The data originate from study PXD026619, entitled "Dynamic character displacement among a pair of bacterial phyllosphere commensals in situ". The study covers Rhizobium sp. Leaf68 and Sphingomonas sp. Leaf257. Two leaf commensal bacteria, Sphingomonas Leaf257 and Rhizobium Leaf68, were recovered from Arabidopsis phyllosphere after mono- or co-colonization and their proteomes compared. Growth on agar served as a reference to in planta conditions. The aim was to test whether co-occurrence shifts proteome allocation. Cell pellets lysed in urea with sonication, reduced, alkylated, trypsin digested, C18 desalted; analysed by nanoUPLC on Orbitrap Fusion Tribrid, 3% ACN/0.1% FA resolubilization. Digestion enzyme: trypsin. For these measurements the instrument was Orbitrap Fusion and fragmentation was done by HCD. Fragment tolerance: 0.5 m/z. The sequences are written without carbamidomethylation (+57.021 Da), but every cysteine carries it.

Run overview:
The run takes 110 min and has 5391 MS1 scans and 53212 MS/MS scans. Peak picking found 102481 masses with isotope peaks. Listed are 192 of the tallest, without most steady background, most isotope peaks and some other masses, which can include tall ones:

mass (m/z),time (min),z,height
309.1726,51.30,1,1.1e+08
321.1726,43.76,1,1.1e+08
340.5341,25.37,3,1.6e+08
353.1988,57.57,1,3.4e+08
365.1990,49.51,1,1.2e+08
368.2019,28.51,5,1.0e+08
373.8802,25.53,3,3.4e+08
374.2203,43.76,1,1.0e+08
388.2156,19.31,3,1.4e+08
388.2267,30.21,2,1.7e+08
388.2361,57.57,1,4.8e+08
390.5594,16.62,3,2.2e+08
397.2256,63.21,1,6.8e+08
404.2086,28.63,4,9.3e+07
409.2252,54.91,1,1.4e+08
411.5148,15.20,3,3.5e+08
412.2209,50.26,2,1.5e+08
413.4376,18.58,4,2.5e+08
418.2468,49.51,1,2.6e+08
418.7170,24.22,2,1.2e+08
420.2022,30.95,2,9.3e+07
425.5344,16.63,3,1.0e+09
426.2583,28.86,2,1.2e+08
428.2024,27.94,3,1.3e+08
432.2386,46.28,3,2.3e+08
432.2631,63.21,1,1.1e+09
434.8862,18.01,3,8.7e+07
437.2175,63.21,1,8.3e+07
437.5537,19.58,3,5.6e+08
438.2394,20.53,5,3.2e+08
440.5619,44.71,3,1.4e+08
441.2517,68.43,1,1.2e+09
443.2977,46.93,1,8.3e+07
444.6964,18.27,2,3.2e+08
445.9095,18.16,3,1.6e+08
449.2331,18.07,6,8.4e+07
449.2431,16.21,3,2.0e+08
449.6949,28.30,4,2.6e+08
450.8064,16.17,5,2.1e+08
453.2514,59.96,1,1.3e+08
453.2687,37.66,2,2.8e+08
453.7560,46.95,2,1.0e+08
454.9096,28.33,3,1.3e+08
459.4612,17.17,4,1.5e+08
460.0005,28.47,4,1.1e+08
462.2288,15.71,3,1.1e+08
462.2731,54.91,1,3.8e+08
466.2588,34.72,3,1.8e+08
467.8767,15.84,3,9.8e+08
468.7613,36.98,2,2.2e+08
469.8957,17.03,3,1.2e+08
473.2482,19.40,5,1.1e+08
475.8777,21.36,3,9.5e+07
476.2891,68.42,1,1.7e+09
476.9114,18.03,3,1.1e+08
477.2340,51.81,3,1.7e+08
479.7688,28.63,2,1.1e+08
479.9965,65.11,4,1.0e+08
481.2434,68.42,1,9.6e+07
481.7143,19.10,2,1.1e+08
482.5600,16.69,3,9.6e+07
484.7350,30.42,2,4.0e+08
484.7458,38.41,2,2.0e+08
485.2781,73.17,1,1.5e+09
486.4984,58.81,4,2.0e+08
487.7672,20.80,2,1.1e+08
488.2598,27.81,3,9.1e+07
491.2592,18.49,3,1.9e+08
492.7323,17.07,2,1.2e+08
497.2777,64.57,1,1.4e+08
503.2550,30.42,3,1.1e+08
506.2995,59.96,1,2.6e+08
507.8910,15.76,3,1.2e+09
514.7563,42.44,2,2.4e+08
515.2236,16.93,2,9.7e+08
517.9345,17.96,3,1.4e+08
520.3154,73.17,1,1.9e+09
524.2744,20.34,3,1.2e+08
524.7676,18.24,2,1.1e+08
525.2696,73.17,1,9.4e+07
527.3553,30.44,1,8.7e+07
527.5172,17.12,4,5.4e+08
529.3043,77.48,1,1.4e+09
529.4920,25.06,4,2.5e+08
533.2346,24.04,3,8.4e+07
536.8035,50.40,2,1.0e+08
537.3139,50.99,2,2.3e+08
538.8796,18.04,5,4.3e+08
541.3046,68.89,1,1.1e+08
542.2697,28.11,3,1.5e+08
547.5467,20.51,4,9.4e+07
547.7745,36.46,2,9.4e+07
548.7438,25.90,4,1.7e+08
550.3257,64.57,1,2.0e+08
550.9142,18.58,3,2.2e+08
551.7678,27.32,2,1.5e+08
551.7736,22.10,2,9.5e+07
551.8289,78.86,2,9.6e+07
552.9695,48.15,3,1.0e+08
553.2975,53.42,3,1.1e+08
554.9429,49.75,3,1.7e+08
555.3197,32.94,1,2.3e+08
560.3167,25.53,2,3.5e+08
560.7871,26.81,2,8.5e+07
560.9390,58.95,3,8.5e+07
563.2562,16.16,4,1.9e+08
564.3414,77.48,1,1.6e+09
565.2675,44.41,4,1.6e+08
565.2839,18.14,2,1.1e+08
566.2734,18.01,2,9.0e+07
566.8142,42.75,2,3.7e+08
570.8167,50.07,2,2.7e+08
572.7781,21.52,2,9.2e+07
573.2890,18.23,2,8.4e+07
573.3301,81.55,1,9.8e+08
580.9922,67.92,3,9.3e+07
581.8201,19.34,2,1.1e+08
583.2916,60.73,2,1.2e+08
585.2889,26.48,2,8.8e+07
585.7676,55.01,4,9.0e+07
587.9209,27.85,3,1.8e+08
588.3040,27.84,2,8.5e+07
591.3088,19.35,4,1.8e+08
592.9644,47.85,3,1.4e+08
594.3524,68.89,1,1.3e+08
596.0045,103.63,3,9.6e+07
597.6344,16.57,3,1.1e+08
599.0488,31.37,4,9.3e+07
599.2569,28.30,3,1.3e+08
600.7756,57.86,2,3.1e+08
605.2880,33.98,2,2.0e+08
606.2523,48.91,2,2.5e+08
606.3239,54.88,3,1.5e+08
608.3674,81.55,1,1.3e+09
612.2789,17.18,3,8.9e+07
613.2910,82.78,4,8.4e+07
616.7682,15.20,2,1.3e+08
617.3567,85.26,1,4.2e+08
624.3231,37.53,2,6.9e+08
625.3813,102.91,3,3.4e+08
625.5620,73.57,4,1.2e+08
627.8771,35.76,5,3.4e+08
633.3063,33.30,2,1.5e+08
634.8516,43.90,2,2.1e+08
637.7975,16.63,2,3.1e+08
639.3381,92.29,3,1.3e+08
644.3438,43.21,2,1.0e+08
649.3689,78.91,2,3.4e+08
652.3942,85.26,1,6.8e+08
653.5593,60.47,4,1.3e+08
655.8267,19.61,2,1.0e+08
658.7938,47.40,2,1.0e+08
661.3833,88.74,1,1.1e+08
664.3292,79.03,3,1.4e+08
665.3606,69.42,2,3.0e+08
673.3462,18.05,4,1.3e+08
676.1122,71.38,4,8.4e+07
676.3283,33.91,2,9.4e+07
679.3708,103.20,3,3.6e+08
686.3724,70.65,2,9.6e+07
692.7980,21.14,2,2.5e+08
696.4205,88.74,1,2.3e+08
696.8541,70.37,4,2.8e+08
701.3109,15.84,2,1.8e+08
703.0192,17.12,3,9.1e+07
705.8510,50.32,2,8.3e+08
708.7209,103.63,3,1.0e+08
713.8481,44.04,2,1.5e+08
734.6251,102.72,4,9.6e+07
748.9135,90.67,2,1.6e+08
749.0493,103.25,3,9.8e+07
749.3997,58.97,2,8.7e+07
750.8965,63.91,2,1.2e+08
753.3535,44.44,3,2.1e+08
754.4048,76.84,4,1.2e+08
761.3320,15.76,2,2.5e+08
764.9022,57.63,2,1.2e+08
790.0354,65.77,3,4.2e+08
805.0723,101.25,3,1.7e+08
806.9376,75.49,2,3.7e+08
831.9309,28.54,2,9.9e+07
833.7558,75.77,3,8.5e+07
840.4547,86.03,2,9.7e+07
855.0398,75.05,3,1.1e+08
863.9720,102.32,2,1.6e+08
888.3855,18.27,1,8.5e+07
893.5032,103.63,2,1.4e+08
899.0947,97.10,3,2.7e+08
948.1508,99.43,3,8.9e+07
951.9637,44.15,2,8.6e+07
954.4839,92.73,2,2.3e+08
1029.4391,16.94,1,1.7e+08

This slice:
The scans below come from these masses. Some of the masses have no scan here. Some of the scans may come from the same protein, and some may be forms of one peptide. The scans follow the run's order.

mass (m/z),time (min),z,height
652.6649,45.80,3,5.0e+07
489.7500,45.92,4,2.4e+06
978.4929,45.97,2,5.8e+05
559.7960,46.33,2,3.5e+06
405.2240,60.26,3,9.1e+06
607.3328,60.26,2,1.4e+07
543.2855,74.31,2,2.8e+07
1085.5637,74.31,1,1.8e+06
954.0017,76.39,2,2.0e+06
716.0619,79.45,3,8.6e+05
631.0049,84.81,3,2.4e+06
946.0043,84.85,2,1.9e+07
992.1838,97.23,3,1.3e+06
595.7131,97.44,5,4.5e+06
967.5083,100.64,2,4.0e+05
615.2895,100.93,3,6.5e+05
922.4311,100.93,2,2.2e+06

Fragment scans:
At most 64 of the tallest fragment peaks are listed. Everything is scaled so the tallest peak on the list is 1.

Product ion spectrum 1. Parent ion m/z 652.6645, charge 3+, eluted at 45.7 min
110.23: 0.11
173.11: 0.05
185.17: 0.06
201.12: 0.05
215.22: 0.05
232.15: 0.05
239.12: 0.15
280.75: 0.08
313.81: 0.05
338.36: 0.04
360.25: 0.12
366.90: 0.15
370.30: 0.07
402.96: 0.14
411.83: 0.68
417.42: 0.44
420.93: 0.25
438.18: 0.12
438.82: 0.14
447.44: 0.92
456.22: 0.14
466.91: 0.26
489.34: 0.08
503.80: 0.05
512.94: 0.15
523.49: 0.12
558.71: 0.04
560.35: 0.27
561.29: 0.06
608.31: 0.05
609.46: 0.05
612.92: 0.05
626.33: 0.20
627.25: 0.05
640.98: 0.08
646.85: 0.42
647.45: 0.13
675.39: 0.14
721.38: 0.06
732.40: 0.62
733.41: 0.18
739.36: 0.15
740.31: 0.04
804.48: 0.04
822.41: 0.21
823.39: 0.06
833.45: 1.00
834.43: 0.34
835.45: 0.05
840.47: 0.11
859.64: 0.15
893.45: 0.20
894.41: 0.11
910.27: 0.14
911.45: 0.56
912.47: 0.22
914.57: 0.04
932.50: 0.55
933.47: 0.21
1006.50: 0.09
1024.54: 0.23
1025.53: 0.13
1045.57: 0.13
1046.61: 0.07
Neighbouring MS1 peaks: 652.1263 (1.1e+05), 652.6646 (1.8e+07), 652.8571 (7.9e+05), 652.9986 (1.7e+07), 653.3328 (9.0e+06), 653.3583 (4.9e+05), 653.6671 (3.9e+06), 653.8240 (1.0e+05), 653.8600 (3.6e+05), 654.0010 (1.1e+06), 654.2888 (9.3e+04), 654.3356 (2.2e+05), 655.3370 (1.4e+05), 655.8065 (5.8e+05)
Likeliest peptide: HTGNSELTAIVTGDAEKGR
Estimated confidence: firm, 99%
Fragment assignments: y2-NH3 215.22, y2 232.15, b2 239.12, y5++ 280.75, b6++ 313.81, y6++ 338.36, y3 360.25, b7++ 370.30, y8++ 417.42, b8++ 420.93, b9-H2O++ 447.44, b9++ 456.22, y9++ 466.91, y4 489.34, b10-H2O++ 503.80, b10++ 512.94, y10++ 523.49, y11++ 558.71, y5 560.35, y5 M+1 561.29, b6-H2O 608.31, b12++ 612.92, b6 626.33, b6 M+1 627.25, precursor-H2O+++ 646.85, y6 675.39, y7 732.40, y7 M+1 733.41, b7 739.36, b7 M+1 740.31, y8 833.45, y8 M+1 834.43, b8 840.47, y17++ 859.64, b9-H2O 893.45, b9-H2O M+1 894.41, y18++ 910.27, b9 911.45, b9 M+1 912.47, y9-H2O 914.57, y9 932.50, y9 M+1 933.47, b10-H2O 1006.50, b10 1024.54, b10 M+1 1025.53, y10 1045.57, y10 M+1 1046.61

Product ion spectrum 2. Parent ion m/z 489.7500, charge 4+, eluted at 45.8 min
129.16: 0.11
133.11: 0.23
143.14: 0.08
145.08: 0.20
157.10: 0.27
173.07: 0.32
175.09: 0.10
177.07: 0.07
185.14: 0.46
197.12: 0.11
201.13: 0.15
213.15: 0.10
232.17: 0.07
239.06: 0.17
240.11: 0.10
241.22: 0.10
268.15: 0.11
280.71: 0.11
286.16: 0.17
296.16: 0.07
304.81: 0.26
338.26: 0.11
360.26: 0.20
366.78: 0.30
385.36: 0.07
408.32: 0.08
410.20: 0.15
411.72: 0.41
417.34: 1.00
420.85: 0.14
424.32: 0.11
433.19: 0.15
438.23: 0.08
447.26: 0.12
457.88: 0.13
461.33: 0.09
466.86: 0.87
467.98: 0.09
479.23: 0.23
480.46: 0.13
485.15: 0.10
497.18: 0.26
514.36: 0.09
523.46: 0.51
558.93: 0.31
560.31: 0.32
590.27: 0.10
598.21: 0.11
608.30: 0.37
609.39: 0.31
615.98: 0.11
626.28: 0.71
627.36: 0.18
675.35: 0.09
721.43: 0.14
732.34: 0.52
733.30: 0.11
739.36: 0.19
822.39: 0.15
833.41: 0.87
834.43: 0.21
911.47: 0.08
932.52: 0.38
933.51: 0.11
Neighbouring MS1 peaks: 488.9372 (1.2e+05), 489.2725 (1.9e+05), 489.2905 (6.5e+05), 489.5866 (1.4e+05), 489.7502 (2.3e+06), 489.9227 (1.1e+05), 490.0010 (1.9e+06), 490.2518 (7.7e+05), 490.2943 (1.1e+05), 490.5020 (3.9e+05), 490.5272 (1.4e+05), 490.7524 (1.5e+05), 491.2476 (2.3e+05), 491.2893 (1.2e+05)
Same neutral mass as scan 1, in a different charge state and at about the same time. Shared peaks include that scan's y6++, y7, y8, y8++, y9, y9++, y10++ and y11++.
Likeliest peptide: HTGNSELTAIVTGDAEKGR
Estimated confidence: firm, 99%
Fragment assignments: y1-H2O 157.10, y1 175.09, y2 232.17, b2 239.06, a3 268.15, y5++ 280.71, b3 296.16, y6++ 338.26, y3 360.26, y7++ 366.78, b4 410.20, y8++ 417.34, b8++ 420.85, b9-H2O++ 447.26, y9++ 466.86, b5-H2O 479.23, b5 497.18, y10++ 523.46, y11++ 558.93, y5 560.31, b6 626.28, b6 M+1 627.36, y6 675.35, b7-H2O or y14-H2O++ 721.43, y7 732.34, y7 M+1 733.30, b7 739.36, y8 833.41, y8 M+1 834.43, b9 911.47, y9 932.52, y9 M+1 933.51

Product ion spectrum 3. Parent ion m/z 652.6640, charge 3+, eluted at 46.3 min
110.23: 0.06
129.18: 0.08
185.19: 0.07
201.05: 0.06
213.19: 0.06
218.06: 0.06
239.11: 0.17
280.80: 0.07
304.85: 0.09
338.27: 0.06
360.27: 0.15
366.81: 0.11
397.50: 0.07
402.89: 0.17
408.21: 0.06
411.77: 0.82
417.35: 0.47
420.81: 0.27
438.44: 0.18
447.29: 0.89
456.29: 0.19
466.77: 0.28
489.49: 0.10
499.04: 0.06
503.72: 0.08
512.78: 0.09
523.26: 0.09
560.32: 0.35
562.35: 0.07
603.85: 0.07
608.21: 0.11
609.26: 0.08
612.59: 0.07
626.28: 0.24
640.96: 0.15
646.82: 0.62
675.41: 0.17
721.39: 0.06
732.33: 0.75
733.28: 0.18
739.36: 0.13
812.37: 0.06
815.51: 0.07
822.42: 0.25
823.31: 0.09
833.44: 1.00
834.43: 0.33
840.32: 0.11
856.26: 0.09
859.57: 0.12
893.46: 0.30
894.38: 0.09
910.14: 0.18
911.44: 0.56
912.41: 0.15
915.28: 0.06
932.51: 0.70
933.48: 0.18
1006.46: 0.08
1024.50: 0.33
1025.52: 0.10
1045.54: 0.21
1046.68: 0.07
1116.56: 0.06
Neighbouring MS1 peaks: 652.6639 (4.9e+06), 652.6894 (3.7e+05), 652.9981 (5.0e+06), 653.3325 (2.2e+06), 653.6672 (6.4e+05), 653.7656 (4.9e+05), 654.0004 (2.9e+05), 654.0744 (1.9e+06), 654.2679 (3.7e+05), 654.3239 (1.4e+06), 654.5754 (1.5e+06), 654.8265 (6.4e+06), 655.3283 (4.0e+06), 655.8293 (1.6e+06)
The same neutral mass as scan 2, in a different charge state. Recurring here: scan 2's y6++, y7, y7++, y8, y8++, y9, y9++ and y10++.
Likeliest peptide: HTGNSELTAIVTGDAEKGR
Estimated confidence: firm, 99%
Fragment assignments: b2 239.11, y5++ 280.80, y6++ 338.27, y3 360.27, y7++ 366.81, y8++ 417.35, b8++ 420.81, b9-H2O++ 447.29, b9++ 456.29, y9++ 466.77, b10-H2O++ 503.72, b10++ 512.78, y10++ 523.26, y5 560.32, b11++ 562.35, b12-H2O++ 603.85, b6-H2O 608.21, b6 626.28, precursor-H2O+++ 646.82, y6 675.41, y7 732.33, y7 M+1 733.28, b7 739.36, a8 812.37, y8-H2O 815.51, y8 833.44, y8 M+1 834.43, b8 840.32, y17++ 859.57, b9-H2O 893.46, b9-H2O M+1 894.38, y18++ 910.14, b9 911.44, b9 M+1 912.41, y9 932.51, y9 M+1 933.48, b10-H2O 1006.46, b10 1024.50, b10 M+1 1025.52, y10 1045.54, y10 M+1 1046.68, y11 1116.56

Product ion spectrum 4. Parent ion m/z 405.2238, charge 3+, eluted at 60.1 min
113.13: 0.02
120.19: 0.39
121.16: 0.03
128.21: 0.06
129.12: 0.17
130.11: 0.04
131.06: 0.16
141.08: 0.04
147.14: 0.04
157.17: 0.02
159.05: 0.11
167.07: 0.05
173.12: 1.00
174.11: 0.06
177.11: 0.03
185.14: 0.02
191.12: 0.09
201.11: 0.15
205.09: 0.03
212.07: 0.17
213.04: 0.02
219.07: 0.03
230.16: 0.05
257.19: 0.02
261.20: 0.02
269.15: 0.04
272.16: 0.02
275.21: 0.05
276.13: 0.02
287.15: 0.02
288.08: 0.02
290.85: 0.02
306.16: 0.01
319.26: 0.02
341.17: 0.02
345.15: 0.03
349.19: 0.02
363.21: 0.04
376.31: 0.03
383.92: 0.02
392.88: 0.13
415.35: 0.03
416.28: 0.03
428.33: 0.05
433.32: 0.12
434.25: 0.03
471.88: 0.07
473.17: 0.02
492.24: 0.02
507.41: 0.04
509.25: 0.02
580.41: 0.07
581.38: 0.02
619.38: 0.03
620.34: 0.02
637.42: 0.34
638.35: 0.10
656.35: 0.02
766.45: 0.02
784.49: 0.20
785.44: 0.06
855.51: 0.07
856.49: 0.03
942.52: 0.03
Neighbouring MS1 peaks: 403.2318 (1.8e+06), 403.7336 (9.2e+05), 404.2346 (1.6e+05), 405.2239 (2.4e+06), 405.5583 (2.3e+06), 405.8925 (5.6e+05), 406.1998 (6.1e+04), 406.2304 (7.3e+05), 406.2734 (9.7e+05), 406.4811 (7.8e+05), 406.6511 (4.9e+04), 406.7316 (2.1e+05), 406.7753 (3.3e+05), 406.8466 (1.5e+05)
Likeliest peptide: SLASAFGFGTKK
Estimated confidence: firm, 99%
Fragment assignments: immonium F 120.19, y1-H2O 129.12, y1 147.14, a2 173.12, b2 201.11, b3 272.16, y2 275.21, y5++ 290.85, y6++ 319.26, y3 376.31, y7++ 392.88, y4-H2O 415.35, y4-NH3 416.28, y8++ 428.33, y4 433.32, y4 M+1 434.25, y9++ 471.88, y10++ 507.41, y5 580.41, y5 M+1 581.38, y6-H2O 619.38, y6 637.42, y6 M+1 638.35, y7 784.49, y7 M+1 785.44, y8 855.51, y8 M+1 856.49, y9 942.52

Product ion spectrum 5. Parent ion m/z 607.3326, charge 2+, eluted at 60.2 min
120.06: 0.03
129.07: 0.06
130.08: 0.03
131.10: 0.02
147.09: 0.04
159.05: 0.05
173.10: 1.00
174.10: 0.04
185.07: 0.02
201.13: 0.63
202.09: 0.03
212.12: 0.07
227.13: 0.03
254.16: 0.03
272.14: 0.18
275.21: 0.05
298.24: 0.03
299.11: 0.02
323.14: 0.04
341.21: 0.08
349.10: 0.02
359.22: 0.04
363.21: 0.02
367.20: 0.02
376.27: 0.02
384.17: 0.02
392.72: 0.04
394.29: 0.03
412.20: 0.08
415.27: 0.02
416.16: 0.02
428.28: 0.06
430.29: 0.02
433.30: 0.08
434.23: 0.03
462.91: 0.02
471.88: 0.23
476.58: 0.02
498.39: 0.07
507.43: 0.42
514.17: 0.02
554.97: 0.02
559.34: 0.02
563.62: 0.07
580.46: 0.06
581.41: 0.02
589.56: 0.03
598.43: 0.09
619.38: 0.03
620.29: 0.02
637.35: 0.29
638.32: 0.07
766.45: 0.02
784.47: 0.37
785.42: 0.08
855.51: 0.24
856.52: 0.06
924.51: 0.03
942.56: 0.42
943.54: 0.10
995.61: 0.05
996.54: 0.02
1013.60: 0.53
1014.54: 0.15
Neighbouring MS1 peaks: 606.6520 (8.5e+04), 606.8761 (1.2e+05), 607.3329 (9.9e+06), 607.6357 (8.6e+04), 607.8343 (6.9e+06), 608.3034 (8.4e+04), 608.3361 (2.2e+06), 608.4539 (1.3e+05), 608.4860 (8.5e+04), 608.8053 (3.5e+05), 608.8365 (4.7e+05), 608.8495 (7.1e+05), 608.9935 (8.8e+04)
Same neutral mass as scan 4, at another charge and at about the same time. Recurring here: that scan's y6, y7, y7++, y8, y8++, y9, y9++ and y10++.
Likeliest peptide: SLASAFGFGTKK
Estimated confidence: firm, 99%
Fragment assignments: immonium F 120.06, y1 147.09, a2 173.10, b2 201.13, b3-H2O 254.16, b3 272.14, y2 275.21, b4-H2O 341.21, y3 376.27, y7++ 392.72, b5-H2O 412.20, y4-H2O 415.27, y8++ 428.28, b5 430.29, y4 433.30, y4 M+1 434.23, y9++ 471.88, y10++ 507.43, b6-H2O 559.34, y5 580.46, y5 M+1 581.41, precursor-H2O++ 598.43, y6-H2O 619.38, y6 637.35, y6 M+1 638.32, y7-H2O 766.45, y7 784.47, y7 M+1 785.42, y8 855.51, y8 M+1 856.52, y9-H2O 924.51, y9 942.56, y9 M+1 943.54, y10-H2O 995.61, y10 1013.60, y10 M+1 1014.54

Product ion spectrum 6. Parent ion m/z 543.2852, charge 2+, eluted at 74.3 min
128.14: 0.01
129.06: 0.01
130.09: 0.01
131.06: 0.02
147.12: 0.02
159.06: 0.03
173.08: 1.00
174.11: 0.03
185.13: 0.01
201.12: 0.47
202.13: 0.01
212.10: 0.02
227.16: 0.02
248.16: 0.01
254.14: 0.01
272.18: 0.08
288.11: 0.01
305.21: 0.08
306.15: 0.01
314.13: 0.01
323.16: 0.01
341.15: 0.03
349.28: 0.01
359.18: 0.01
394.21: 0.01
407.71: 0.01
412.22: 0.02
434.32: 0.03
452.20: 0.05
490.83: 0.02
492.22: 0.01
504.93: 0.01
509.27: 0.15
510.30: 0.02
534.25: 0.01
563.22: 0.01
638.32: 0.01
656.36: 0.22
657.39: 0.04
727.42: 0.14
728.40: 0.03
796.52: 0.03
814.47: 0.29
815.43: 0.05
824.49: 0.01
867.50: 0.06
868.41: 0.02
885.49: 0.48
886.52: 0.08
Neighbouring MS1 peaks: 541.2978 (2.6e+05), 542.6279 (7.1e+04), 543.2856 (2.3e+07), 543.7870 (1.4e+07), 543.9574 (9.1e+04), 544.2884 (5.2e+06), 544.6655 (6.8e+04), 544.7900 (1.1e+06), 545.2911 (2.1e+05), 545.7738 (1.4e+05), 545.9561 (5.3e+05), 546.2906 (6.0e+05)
Against scan 4, this peptide measures about 128.09 Da lighter. The peaks in common include scan 4's b2 and b3. Moved by the same mass: that scan's y4 to 305.21 (y3 here), y5 to 452.20 (y4 here), y6 to 509.27 (y5 here), y7 to 656.36 (y6 here), y8 to 727.42 (y7 here).
Likeliest peptide: SLASAFGFGTK
Estimated confidence: firm, 99%
Fragment assignments: a2 173.08, b2 201.12, b3 272.18, y3 305.21, b4-H2O 341.15, b5-H2O 412.22, y4 452.20, y10-H2O++ 490.83, y5 509.27, y5 M+1 510.30, y6 656.36, y6 M+1 657.39, y7 727.42, y7 M+1 728.40, y8-H2O 796.52, y8 814.47, y8 M+1 815.43, y9-H2O 867.50, y9 885.49, y9 M+1 886.52

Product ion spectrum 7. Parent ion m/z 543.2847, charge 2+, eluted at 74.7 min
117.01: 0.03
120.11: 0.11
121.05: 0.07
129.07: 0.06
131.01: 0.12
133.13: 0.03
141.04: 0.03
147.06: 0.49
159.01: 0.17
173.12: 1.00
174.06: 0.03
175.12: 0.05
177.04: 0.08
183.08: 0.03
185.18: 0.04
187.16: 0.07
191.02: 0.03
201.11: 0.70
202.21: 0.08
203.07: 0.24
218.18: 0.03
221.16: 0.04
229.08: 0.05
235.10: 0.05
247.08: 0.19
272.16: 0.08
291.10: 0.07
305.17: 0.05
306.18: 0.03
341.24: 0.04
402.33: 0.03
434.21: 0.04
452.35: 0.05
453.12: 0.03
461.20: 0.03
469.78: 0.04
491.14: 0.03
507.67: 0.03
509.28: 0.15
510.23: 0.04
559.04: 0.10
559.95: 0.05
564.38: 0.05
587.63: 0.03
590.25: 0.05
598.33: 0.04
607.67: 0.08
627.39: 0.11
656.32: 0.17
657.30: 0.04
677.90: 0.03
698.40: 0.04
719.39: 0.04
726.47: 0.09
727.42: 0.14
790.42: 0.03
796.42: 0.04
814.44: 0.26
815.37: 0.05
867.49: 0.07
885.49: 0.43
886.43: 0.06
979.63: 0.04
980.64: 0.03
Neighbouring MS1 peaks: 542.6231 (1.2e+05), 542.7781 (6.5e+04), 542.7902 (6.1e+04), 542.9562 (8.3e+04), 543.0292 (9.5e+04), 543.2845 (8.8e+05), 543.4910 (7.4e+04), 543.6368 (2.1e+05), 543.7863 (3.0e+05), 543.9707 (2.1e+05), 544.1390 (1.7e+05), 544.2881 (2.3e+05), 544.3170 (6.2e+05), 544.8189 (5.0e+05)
The same precursor as scan 6 and at about the same time. Recurring here: scan 6's b3, y3, y4, y5, y6, y7, y8 and y9.
Likeliest peptide: SLASAFGFGTK
Estimated confidence: firm, 99%
Fragment assignments: immonium F 120.11, y1-H2O 129.07, y1 147.06, a2 173.12, b2-H2O 183.08, b2 201.11, b3 272.16, y3 305.17, b4-H2O 341.24, y4 452.35, y5 509.28, y5 M+1 510.23, y6 656.32, y6 M+1 657.30, y7 727.42, y8-H2O 796.42, y8 814.44, y8 M+1 815.37, y9-H2O 867.49, y9 885.49, y9 M+1 886.43

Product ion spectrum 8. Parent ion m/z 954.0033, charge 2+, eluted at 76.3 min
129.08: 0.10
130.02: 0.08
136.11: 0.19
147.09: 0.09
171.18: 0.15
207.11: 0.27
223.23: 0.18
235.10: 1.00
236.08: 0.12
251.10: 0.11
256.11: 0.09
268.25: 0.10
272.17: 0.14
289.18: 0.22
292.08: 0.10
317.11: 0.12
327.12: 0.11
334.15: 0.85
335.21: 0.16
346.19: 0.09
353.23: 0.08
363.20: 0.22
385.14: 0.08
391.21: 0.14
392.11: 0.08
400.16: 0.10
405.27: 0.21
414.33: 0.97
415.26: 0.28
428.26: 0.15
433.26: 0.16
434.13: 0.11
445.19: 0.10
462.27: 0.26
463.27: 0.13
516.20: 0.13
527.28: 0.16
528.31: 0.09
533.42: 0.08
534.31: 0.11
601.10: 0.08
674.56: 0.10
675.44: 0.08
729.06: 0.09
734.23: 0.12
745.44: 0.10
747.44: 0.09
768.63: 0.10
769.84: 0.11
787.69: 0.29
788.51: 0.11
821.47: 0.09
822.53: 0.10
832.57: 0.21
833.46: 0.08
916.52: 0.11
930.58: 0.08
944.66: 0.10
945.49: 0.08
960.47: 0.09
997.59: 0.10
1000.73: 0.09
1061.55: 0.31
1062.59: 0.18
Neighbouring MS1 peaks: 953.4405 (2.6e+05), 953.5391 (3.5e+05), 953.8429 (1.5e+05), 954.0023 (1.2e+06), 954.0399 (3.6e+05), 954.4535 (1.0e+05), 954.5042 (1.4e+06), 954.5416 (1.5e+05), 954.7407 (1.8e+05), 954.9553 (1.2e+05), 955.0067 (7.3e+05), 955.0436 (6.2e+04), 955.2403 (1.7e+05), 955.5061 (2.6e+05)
Likeliest peptide: YAVVGAGDITQSAM[Oxidation]LPGIK
Estimated confidence: firm, 99%
Fragment assignments: y1-H2O 129.08, y1 147.09, a2 207.11, b2 235.10, y3 or b3-NH3 317.11, b3 334.15, a4 405.27, y4 414.33, b4 433.26, a5 462.27, y5 527.28, y7 745.44, y8 832.57, y8 M+1 833.46, y9 960.47, y10 1061.55, y10 M+1 1062.59

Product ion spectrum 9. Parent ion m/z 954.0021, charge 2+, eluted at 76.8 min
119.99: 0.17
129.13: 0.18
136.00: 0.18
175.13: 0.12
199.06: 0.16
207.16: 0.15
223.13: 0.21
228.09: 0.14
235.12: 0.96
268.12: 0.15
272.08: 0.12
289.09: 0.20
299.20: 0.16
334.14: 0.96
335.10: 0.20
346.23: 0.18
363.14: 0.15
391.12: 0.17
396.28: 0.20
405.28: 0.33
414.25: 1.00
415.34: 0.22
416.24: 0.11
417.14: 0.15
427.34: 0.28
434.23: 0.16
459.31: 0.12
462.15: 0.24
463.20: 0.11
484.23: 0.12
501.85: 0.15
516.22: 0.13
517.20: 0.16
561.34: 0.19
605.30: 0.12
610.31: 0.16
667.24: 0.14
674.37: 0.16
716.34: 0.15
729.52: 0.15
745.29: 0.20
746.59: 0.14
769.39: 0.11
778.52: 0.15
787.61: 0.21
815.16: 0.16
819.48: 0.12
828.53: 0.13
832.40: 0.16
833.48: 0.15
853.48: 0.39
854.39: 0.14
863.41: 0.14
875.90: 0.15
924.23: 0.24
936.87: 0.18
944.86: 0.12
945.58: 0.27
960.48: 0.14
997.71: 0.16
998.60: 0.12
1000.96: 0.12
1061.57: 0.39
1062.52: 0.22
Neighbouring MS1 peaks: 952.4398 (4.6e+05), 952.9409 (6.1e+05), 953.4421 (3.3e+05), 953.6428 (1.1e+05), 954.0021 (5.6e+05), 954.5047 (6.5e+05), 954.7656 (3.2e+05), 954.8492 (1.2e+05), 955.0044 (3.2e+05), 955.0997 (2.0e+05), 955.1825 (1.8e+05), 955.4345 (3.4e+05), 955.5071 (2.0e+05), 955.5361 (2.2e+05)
Same precursor as scan 8. The peaks in common include that scan's b2, b3, y4, y7, y8, y9 and y10.
Likeliest peptide: YAVVGAGDITQSAM[Oxidation]LPGIK
Estimated confidence: firm, 99%
Fragment assignments: y1-H2O 129.13, a2 207.16, b2 235.12, y3-H2O 299.20, b3 334.14, y4-H2O 396.28, a4 405.28, y4 414.25, y4 M+1 415.34, b6 561.34, y6 674.37, y7 745.29, y16++ 787.61, y8 832.40, precursor-H2O++ 944.86, y9 960.48, y10 1061.57, y10 M+1 1062.52

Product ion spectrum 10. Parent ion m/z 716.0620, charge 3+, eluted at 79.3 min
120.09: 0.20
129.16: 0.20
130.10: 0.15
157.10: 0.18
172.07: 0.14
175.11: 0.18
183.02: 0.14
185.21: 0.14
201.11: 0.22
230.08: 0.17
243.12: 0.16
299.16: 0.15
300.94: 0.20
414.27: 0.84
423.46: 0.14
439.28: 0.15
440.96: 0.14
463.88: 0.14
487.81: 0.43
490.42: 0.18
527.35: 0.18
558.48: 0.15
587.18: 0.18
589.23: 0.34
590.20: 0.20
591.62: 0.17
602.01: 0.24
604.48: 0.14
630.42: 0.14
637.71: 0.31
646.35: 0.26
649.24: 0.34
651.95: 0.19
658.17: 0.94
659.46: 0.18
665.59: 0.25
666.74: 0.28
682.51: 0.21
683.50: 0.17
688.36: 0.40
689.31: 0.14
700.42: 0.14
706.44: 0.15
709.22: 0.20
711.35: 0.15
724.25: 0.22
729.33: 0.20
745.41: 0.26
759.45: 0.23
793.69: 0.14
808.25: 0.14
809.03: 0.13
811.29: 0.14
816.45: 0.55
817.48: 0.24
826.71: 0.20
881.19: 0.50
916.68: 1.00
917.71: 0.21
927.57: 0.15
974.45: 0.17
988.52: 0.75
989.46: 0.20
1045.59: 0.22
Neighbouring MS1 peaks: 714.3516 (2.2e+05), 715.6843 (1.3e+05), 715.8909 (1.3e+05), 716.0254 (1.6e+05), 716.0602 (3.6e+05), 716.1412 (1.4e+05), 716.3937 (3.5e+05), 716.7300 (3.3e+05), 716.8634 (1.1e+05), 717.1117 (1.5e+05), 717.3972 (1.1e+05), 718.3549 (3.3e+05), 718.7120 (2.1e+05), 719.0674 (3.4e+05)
Likeliest peptide: VRYAVVGAGDITQSAMLPGIK
Estimated confidence: firm, 99%
Fragment assignments: y2-NH3 243.12, y3-H2O 299.16, y4 414.27, y5 527.35, b5 589.23, b12++ 602.01, y12++ 637.71, b6 688.36, b6 M+1 689.31, b14-H2O++ 700.42, y7 729.33, b7 745.41, y8 or b8 816.45, b10 988.52, b10 M+1 989.46, y10 1045.59

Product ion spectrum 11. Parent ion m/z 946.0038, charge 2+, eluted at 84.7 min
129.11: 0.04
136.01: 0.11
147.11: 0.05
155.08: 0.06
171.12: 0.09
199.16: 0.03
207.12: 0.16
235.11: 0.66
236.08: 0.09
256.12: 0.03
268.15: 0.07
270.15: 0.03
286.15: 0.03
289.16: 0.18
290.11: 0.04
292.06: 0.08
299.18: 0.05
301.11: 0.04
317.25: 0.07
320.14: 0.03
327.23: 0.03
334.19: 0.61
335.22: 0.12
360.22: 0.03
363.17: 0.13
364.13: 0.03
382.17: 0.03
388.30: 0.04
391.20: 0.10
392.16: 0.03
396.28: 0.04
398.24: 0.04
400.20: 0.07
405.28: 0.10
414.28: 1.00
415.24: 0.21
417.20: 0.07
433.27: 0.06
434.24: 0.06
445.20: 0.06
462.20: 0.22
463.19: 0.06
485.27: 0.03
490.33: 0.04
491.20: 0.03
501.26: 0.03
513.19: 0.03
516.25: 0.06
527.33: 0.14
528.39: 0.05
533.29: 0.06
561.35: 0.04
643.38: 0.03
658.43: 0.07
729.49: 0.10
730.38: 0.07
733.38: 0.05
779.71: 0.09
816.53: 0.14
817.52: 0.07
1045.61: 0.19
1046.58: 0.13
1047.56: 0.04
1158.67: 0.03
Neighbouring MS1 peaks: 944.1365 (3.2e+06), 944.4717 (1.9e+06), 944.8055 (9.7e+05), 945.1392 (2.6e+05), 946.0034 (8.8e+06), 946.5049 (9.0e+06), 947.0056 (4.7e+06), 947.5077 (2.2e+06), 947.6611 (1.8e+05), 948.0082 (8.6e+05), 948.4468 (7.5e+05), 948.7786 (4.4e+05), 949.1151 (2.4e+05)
Relative to scan 9, the neutral mass is about 16.00 Da lighter. The peaks in common include scan 9's b2, b3, b6 and y4. Moved by the same mass, divided by the ion's charge: scan 9's y6 to 658.43, y7 to 729.49, y8 to 816.53, y10 to 1045.61, y16++ to 779.71.
Likeliest peptide: YAVVGAGDITQSAMLPGIK
Estimated confidence: firm, 99%
Fragment assignments: y1-H2O 129.11, y1 147.11, a2 207.12, b2 235.11, y3-H2O 299.18, y3 317.25, b3 334.19, y4-H2O 396.28, a4 405.28, y4 414.28, b4 433.27, a5 462.20, b5 490.33, y5 527.33, y5 M+1 528.39, a6 533.29, b6 561.35, y6 658.43, y7 729.49, b8 733.38, y16++ 779.71, y8 816.53, y8 M+1 817.52, y10 1045.61, y10 M+1 1046.58, y11 1158.67

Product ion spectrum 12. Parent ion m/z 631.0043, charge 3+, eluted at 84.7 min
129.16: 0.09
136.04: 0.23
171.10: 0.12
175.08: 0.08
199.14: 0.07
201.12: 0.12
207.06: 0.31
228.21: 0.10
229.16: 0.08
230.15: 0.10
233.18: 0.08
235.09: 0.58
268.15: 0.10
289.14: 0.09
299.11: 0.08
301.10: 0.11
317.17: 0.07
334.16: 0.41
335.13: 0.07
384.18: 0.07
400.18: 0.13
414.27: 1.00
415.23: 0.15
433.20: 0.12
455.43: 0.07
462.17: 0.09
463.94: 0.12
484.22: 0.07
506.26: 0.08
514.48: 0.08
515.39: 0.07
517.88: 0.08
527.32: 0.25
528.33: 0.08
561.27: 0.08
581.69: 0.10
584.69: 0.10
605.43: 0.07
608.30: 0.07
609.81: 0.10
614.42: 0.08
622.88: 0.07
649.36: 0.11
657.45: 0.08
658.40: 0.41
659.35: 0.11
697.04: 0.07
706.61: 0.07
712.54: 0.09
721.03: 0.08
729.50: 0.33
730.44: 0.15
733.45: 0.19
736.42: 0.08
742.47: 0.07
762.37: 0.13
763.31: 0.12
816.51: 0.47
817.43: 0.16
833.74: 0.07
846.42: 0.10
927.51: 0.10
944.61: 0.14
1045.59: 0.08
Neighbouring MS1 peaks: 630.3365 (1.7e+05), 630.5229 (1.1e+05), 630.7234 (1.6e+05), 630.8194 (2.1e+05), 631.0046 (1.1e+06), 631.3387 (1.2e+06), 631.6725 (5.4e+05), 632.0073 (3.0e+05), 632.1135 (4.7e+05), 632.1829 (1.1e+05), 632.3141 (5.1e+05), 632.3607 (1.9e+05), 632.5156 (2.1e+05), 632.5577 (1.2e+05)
The same neutral mass as scan 11, in a different charge state and at about the same time. Shared peaks include that scan's b8, y3, y4, y5, y6, y7, y8 and y10.
Likeliest peptide: YAVVGAGDITQSAMLPGIK
Estimated confidence: firm, 99%
Fragment assignments: y1-H2O 129.16, immonium Y 136.04, a2 207.06, b2 235.09, y3-H2O 299.11, y3 317.17, b3 334.16, y4 414.27, b4 433.20, y9-H2O++ 463.94, y10-H2O++ 514.48, y5 527.32, y5 M+1 528.33, b6 561.27, b12++ 581.69, b13-H2O++ 608.30, y6 658.40, y6 M+1 659.35, y15-H2O++ 721.03, y7 729.50, y7 M+1 730.44, b8 733.45, y8 816.51, y8 M+1 817.43, b9 846.42, y9-NH3 927.51, y9 944.61, y10 1045.59

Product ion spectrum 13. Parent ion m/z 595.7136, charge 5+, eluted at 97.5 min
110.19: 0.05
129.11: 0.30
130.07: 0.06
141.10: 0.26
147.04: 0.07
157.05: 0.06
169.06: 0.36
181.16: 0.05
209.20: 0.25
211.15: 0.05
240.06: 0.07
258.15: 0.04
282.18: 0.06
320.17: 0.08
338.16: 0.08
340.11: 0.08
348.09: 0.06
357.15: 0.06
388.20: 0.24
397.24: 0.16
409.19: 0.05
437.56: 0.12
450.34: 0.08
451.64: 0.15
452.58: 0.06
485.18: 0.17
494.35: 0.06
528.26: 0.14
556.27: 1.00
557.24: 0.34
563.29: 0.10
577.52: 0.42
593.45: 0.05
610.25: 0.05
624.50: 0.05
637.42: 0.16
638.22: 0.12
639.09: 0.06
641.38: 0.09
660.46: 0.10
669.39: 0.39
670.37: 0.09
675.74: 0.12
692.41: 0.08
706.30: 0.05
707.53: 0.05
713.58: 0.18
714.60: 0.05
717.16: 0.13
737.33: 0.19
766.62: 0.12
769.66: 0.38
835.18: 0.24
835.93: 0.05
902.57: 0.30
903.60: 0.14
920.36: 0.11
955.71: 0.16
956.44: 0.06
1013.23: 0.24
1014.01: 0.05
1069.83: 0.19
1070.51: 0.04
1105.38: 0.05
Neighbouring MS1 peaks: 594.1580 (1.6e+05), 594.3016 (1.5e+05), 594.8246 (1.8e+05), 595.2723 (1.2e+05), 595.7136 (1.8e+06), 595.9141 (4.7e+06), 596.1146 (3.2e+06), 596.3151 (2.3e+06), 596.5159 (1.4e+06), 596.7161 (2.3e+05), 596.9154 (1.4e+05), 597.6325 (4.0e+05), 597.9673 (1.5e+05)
Likeliest peptide: HAEFAIPALDAGIHVLCEKPLE[Methyl]VSSEK
Estimated confidence: tentative, 50%
Runners-up: HAEFAIPALDAGIHVLCEKPLEVSSE[Methyl]K (speculative, 20%)
Same sequence; the site is what is uncertain.
Fragment assignments for the first candidate: y1-H2O 129.11, y1 147.04, a2 181.16, b2 209.20, y2-H2O 258.15, b3-H2O 320.17, b3 338.16, y4 450.34, b4 485.18, a5 528.26, b5 556.27, b5 M+1 557.24, y17+++ 637.42, a6 641.38, y11++ 660.46, b6 669.39, b6 M+1 670.37, y18+++ 675.74, y6 692.41, b14-H2O++ or y19+++ 713.58, y12++ 717.16, y20+++ 737.33, y13++ 766.62, y21+++ 769.66, y14++ 835.18, y8 902.57, y8 M+1 903.60, y16++ 920.36, y17++ 955.71, y18++ 1013.23, y19++ 1069.83, y20++ 1105.38

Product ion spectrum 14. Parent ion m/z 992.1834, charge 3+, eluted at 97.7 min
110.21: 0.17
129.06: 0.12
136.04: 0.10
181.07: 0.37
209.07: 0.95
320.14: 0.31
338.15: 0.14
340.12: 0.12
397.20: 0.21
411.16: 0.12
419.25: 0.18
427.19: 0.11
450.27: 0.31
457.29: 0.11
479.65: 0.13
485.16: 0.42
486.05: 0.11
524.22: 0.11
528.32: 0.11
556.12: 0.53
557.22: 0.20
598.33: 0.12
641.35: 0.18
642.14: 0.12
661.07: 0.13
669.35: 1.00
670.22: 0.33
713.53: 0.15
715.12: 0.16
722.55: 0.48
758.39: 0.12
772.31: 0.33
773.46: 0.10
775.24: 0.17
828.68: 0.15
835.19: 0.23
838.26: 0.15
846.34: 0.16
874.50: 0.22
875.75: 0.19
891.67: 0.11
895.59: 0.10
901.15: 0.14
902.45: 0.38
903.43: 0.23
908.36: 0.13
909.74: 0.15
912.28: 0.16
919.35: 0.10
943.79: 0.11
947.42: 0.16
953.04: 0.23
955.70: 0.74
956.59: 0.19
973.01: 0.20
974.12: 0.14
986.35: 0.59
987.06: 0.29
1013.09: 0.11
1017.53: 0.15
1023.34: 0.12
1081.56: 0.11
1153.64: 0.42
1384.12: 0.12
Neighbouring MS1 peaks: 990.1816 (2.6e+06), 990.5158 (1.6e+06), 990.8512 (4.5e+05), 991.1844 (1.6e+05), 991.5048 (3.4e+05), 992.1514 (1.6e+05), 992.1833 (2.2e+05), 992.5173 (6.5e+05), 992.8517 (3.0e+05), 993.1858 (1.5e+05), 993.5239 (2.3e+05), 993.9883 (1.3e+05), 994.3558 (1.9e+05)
Likeliest peptide: HAEFAIPALDAGIHVLCEKPLE[Methyl]VSSEK
Estimated confidence: fair, 75%
Runners-up: HAEFAIPALDAGIHVLCEKPLEVSSE[Methyl]K (speculative, 5%)
Same sequence; the site is what is uncertain.
Fragment assignments for the first candidate: y1-H2O 129.06, a2 181.07, b2 209.07, b3-H2O 320.14, b3 338.15, b8++ 419.25, y4 450.27, b4 485.16, b4 M+1 486.05, b5 556.12, b5 M+1 557.22, a6 641.35, b6 669.35, b6 M+1 670.22, b14-H2O++ or y19+++ 713.53, b14++ 722.55, b15++ 772.31, b16++ 828.68, y14++ 835.19, y15++ 891.67, y8 902.45, y8 M+1 903.43, b17++ 908.36, b26+++ 943.79, y17++ 955.70, b18++ 973.01, precursor-H2O+++ 986.35, y18++ 1013.09, y21++ 1153.64, y25++ 1384.12

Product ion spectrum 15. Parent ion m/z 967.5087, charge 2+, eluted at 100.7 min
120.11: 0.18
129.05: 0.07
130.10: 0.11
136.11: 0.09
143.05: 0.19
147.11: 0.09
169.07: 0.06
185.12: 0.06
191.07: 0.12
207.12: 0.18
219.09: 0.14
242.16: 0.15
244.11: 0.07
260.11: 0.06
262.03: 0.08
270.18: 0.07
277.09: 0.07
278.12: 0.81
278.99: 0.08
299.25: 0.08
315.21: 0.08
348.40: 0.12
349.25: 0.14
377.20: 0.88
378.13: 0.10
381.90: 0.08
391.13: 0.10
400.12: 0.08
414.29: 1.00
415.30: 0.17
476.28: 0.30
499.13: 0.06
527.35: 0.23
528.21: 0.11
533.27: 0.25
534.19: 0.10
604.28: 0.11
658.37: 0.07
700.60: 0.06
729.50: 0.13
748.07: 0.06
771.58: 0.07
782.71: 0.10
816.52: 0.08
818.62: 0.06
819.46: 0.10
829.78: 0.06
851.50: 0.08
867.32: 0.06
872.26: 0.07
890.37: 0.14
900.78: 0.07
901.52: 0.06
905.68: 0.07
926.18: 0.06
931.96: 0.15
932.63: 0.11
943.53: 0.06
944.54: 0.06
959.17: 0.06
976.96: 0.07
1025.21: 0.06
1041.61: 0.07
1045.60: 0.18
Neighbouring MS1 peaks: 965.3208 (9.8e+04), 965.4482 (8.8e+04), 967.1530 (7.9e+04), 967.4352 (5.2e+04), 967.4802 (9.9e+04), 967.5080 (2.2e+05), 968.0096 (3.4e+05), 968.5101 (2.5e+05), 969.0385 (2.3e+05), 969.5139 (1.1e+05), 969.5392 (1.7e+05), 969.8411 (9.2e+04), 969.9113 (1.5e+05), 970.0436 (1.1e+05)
Relative to scan 11, the neutral mass is about 43.01 Da heavier. Recurring here: that scan's y1, y4, y5, y6, y7, y8 and y10. Shifted by that mass: scan 11's b2 to 278.12, b3 to 377.20, b4 to 476.28, b5 to 533.27, b6 to 604.28.
Likeliest peptide: [Carbamyl]-YAVVGAGDITQSAMLPGIK
Estimated confidence: good, 90%
Fragment assignments: y1-H2O 129.05, y1-NH3 130.10, immonium Y 136.11, y1 147.11, b1 207.12, y2-H2O 242.16, b2 278.12, y3-H2O 299.25, a3 349.25, b3 377.20, b3 M+1 378.13, y4 414.29, y4 M+1 415.30, b4 476.28, y5 527.35, y5 M+1 528.21, b5 533.27, b5 M+1 534.19, b6 604.28, y6 658.37, y7 729.50, y8 816.52, y10 1045.60

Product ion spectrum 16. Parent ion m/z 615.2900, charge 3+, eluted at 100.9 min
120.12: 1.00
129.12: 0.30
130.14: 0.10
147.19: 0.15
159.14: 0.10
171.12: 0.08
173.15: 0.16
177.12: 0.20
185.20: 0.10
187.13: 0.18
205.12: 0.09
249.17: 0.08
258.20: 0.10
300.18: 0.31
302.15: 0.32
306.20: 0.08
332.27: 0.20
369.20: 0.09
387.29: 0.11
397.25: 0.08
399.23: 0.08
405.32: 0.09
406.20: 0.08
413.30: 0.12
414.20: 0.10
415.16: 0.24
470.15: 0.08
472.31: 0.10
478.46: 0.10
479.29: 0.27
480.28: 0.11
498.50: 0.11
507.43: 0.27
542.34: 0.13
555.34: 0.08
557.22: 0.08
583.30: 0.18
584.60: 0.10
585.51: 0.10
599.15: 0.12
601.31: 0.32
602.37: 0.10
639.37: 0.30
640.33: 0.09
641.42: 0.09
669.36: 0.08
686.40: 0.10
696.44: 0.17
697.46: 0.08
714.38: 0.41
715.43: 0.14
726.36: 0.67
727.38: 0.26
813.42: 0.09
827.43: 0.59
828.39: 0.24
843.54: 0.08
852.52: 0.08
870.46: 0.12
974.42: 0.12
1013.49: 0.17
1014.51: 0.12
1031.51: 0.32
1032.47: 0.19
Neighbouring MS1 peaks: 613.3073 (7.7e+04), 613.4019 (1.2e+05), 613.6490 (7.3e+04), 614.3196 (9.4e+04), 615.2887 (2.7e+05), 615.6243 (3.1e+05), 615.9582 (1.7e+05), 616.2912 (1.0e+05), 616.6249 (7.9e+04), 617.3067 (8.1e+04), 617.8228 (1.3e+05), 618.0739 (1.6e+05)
Likeliest peptide: N[Deamidated]GELGELVGFTSCFGQK
Estimated confidence: firm, 98%
Fragment assignments: immonium F 120.12, y1-H2O 129.12, y1 147.19, b2 173.15, y2-NH3 258.20, b3 302.15, y3 332.27, b4-H2O 397.25, b4 415.16, b5 472.31, y4 479.29, y4 M+1 480.28, b6-H2O 583.30, b6 601.31, b6 M+1 602.37, y5 639.37, y5 M+1 640.33, a7 686.40, b7-H2O 696.44, b7-H2O M+1 697.46, b7 714.38, y6 726.36, y6 M+1 727.38, b8 813.42, y7 827.43, y7 M+1 828.39, b9-H2O 852.52, b9 870.46, y8 974.42, y9-H2O 1013.49, y9-H2O M+1 1014.51, y9 1031.51, y9 M+1 1032.47

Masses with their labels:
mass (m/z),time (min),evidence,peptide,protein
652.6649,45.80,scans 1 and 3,HTGNSELTAIVTGDAEKGR,Gfo/Idh/MocA family oxidoreductase (A0ABU5LKV7)
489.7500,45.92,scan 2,HTGNSELTAIVTGDAEKGR,Gfo/Idh/MocA family oxidoreductase (A0ABU5LKV7)
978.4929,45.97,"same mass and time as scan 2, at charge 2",HTGNSELTAIVTGDAEKGR,Gfo/Idh/MocA family oxidoreductase (A0ABU5LKV7)
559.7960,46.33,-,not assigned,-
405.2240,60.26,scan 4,SLASAFGFGTKK,Gfo/Idh/MocA family oxidoreductase (A0ABU5LKV7)
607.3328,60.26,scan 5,SLASAFGFGTKK,Gfo/Idh/MocA family oxidoreductase (A0ABU5LKV7)
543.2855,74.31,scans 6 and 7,SLASAFGFGTK,Gfo/Idh/MocA family oxidoreductase (A0ABU5LKV7)
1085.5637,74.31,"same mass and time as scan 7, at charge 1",SLASAFGFGTK,Gfo/Idh/MocA family oxidoreductase (A0ABU5LKV7)
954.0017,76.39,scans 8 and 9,YAVVGAGDITQSAM[Oxidation]LPGIK,Gfo/Idh/MocA family oxidoreductase (A0ABU5LKV7)
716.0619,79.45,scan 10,VRYAVVGAGDITQSAMLPGIK,Gfo/Idh/MocA family oxidoreductase (A0ABU5LKV7)
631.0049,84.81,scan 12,YAVVGAGDITQSAMLPGIK,Gfo/Idh/MocA family oxidoreductase (A0ABU5LKV7)
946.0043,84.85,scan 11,YAVVGAGDITQSAMLPGIK,Gfo/Idh/MocA family oxidoreductase (A0ABU5LKV7)
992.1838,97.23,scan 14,HAEFAIPALDAGIHVLCEKPLE[Methyl]VSSEK (uncertain),"a variant or close relative of Gfo/Idh/MocA family oxidoreductase (A0ABU5LKV7), if the peptide is right"
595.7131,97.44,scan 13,HAEFAIPALDAGIHVLCEKPLE[Methyl]VSSEK (uncertain),"a variant or close relative of Gfo/Idh/MocA family oxidoreductase (A0ABU5LKV7), if the peptide is right"
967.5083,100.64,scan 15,[Carbamyl]-YAVVGAGDITQSAMLPGIK,Gfo/Idh/MocA family oxidoreductase (A0ABU5LKV7)
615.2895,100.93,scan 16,N[Deamidated]GELGELVGFTSCFGQK,a variant or close relative of Gfo/Idh/MocA family oxidoreductase (A0ABU5LKV7)
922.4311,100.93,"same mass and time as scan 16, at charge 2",N[Deamidated]GELGELVGFTSCFGQK,a variant or close relative of Gfo/Idh/MocA family oxidoreductase (A0ABU5LKV7)

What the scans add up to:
- Scans 1, 2, 3, 4, 5, 6, 7, 8, 9, 10, 11, 12, 15 and 16: 6 peptides of Gfo/Idh/MocA family oxidoreductase (N4G62_00740, A0ABU5LKV7, Sphingomonas sanguinis) or of its close relatives. Scans 13 and 14 may belong here too.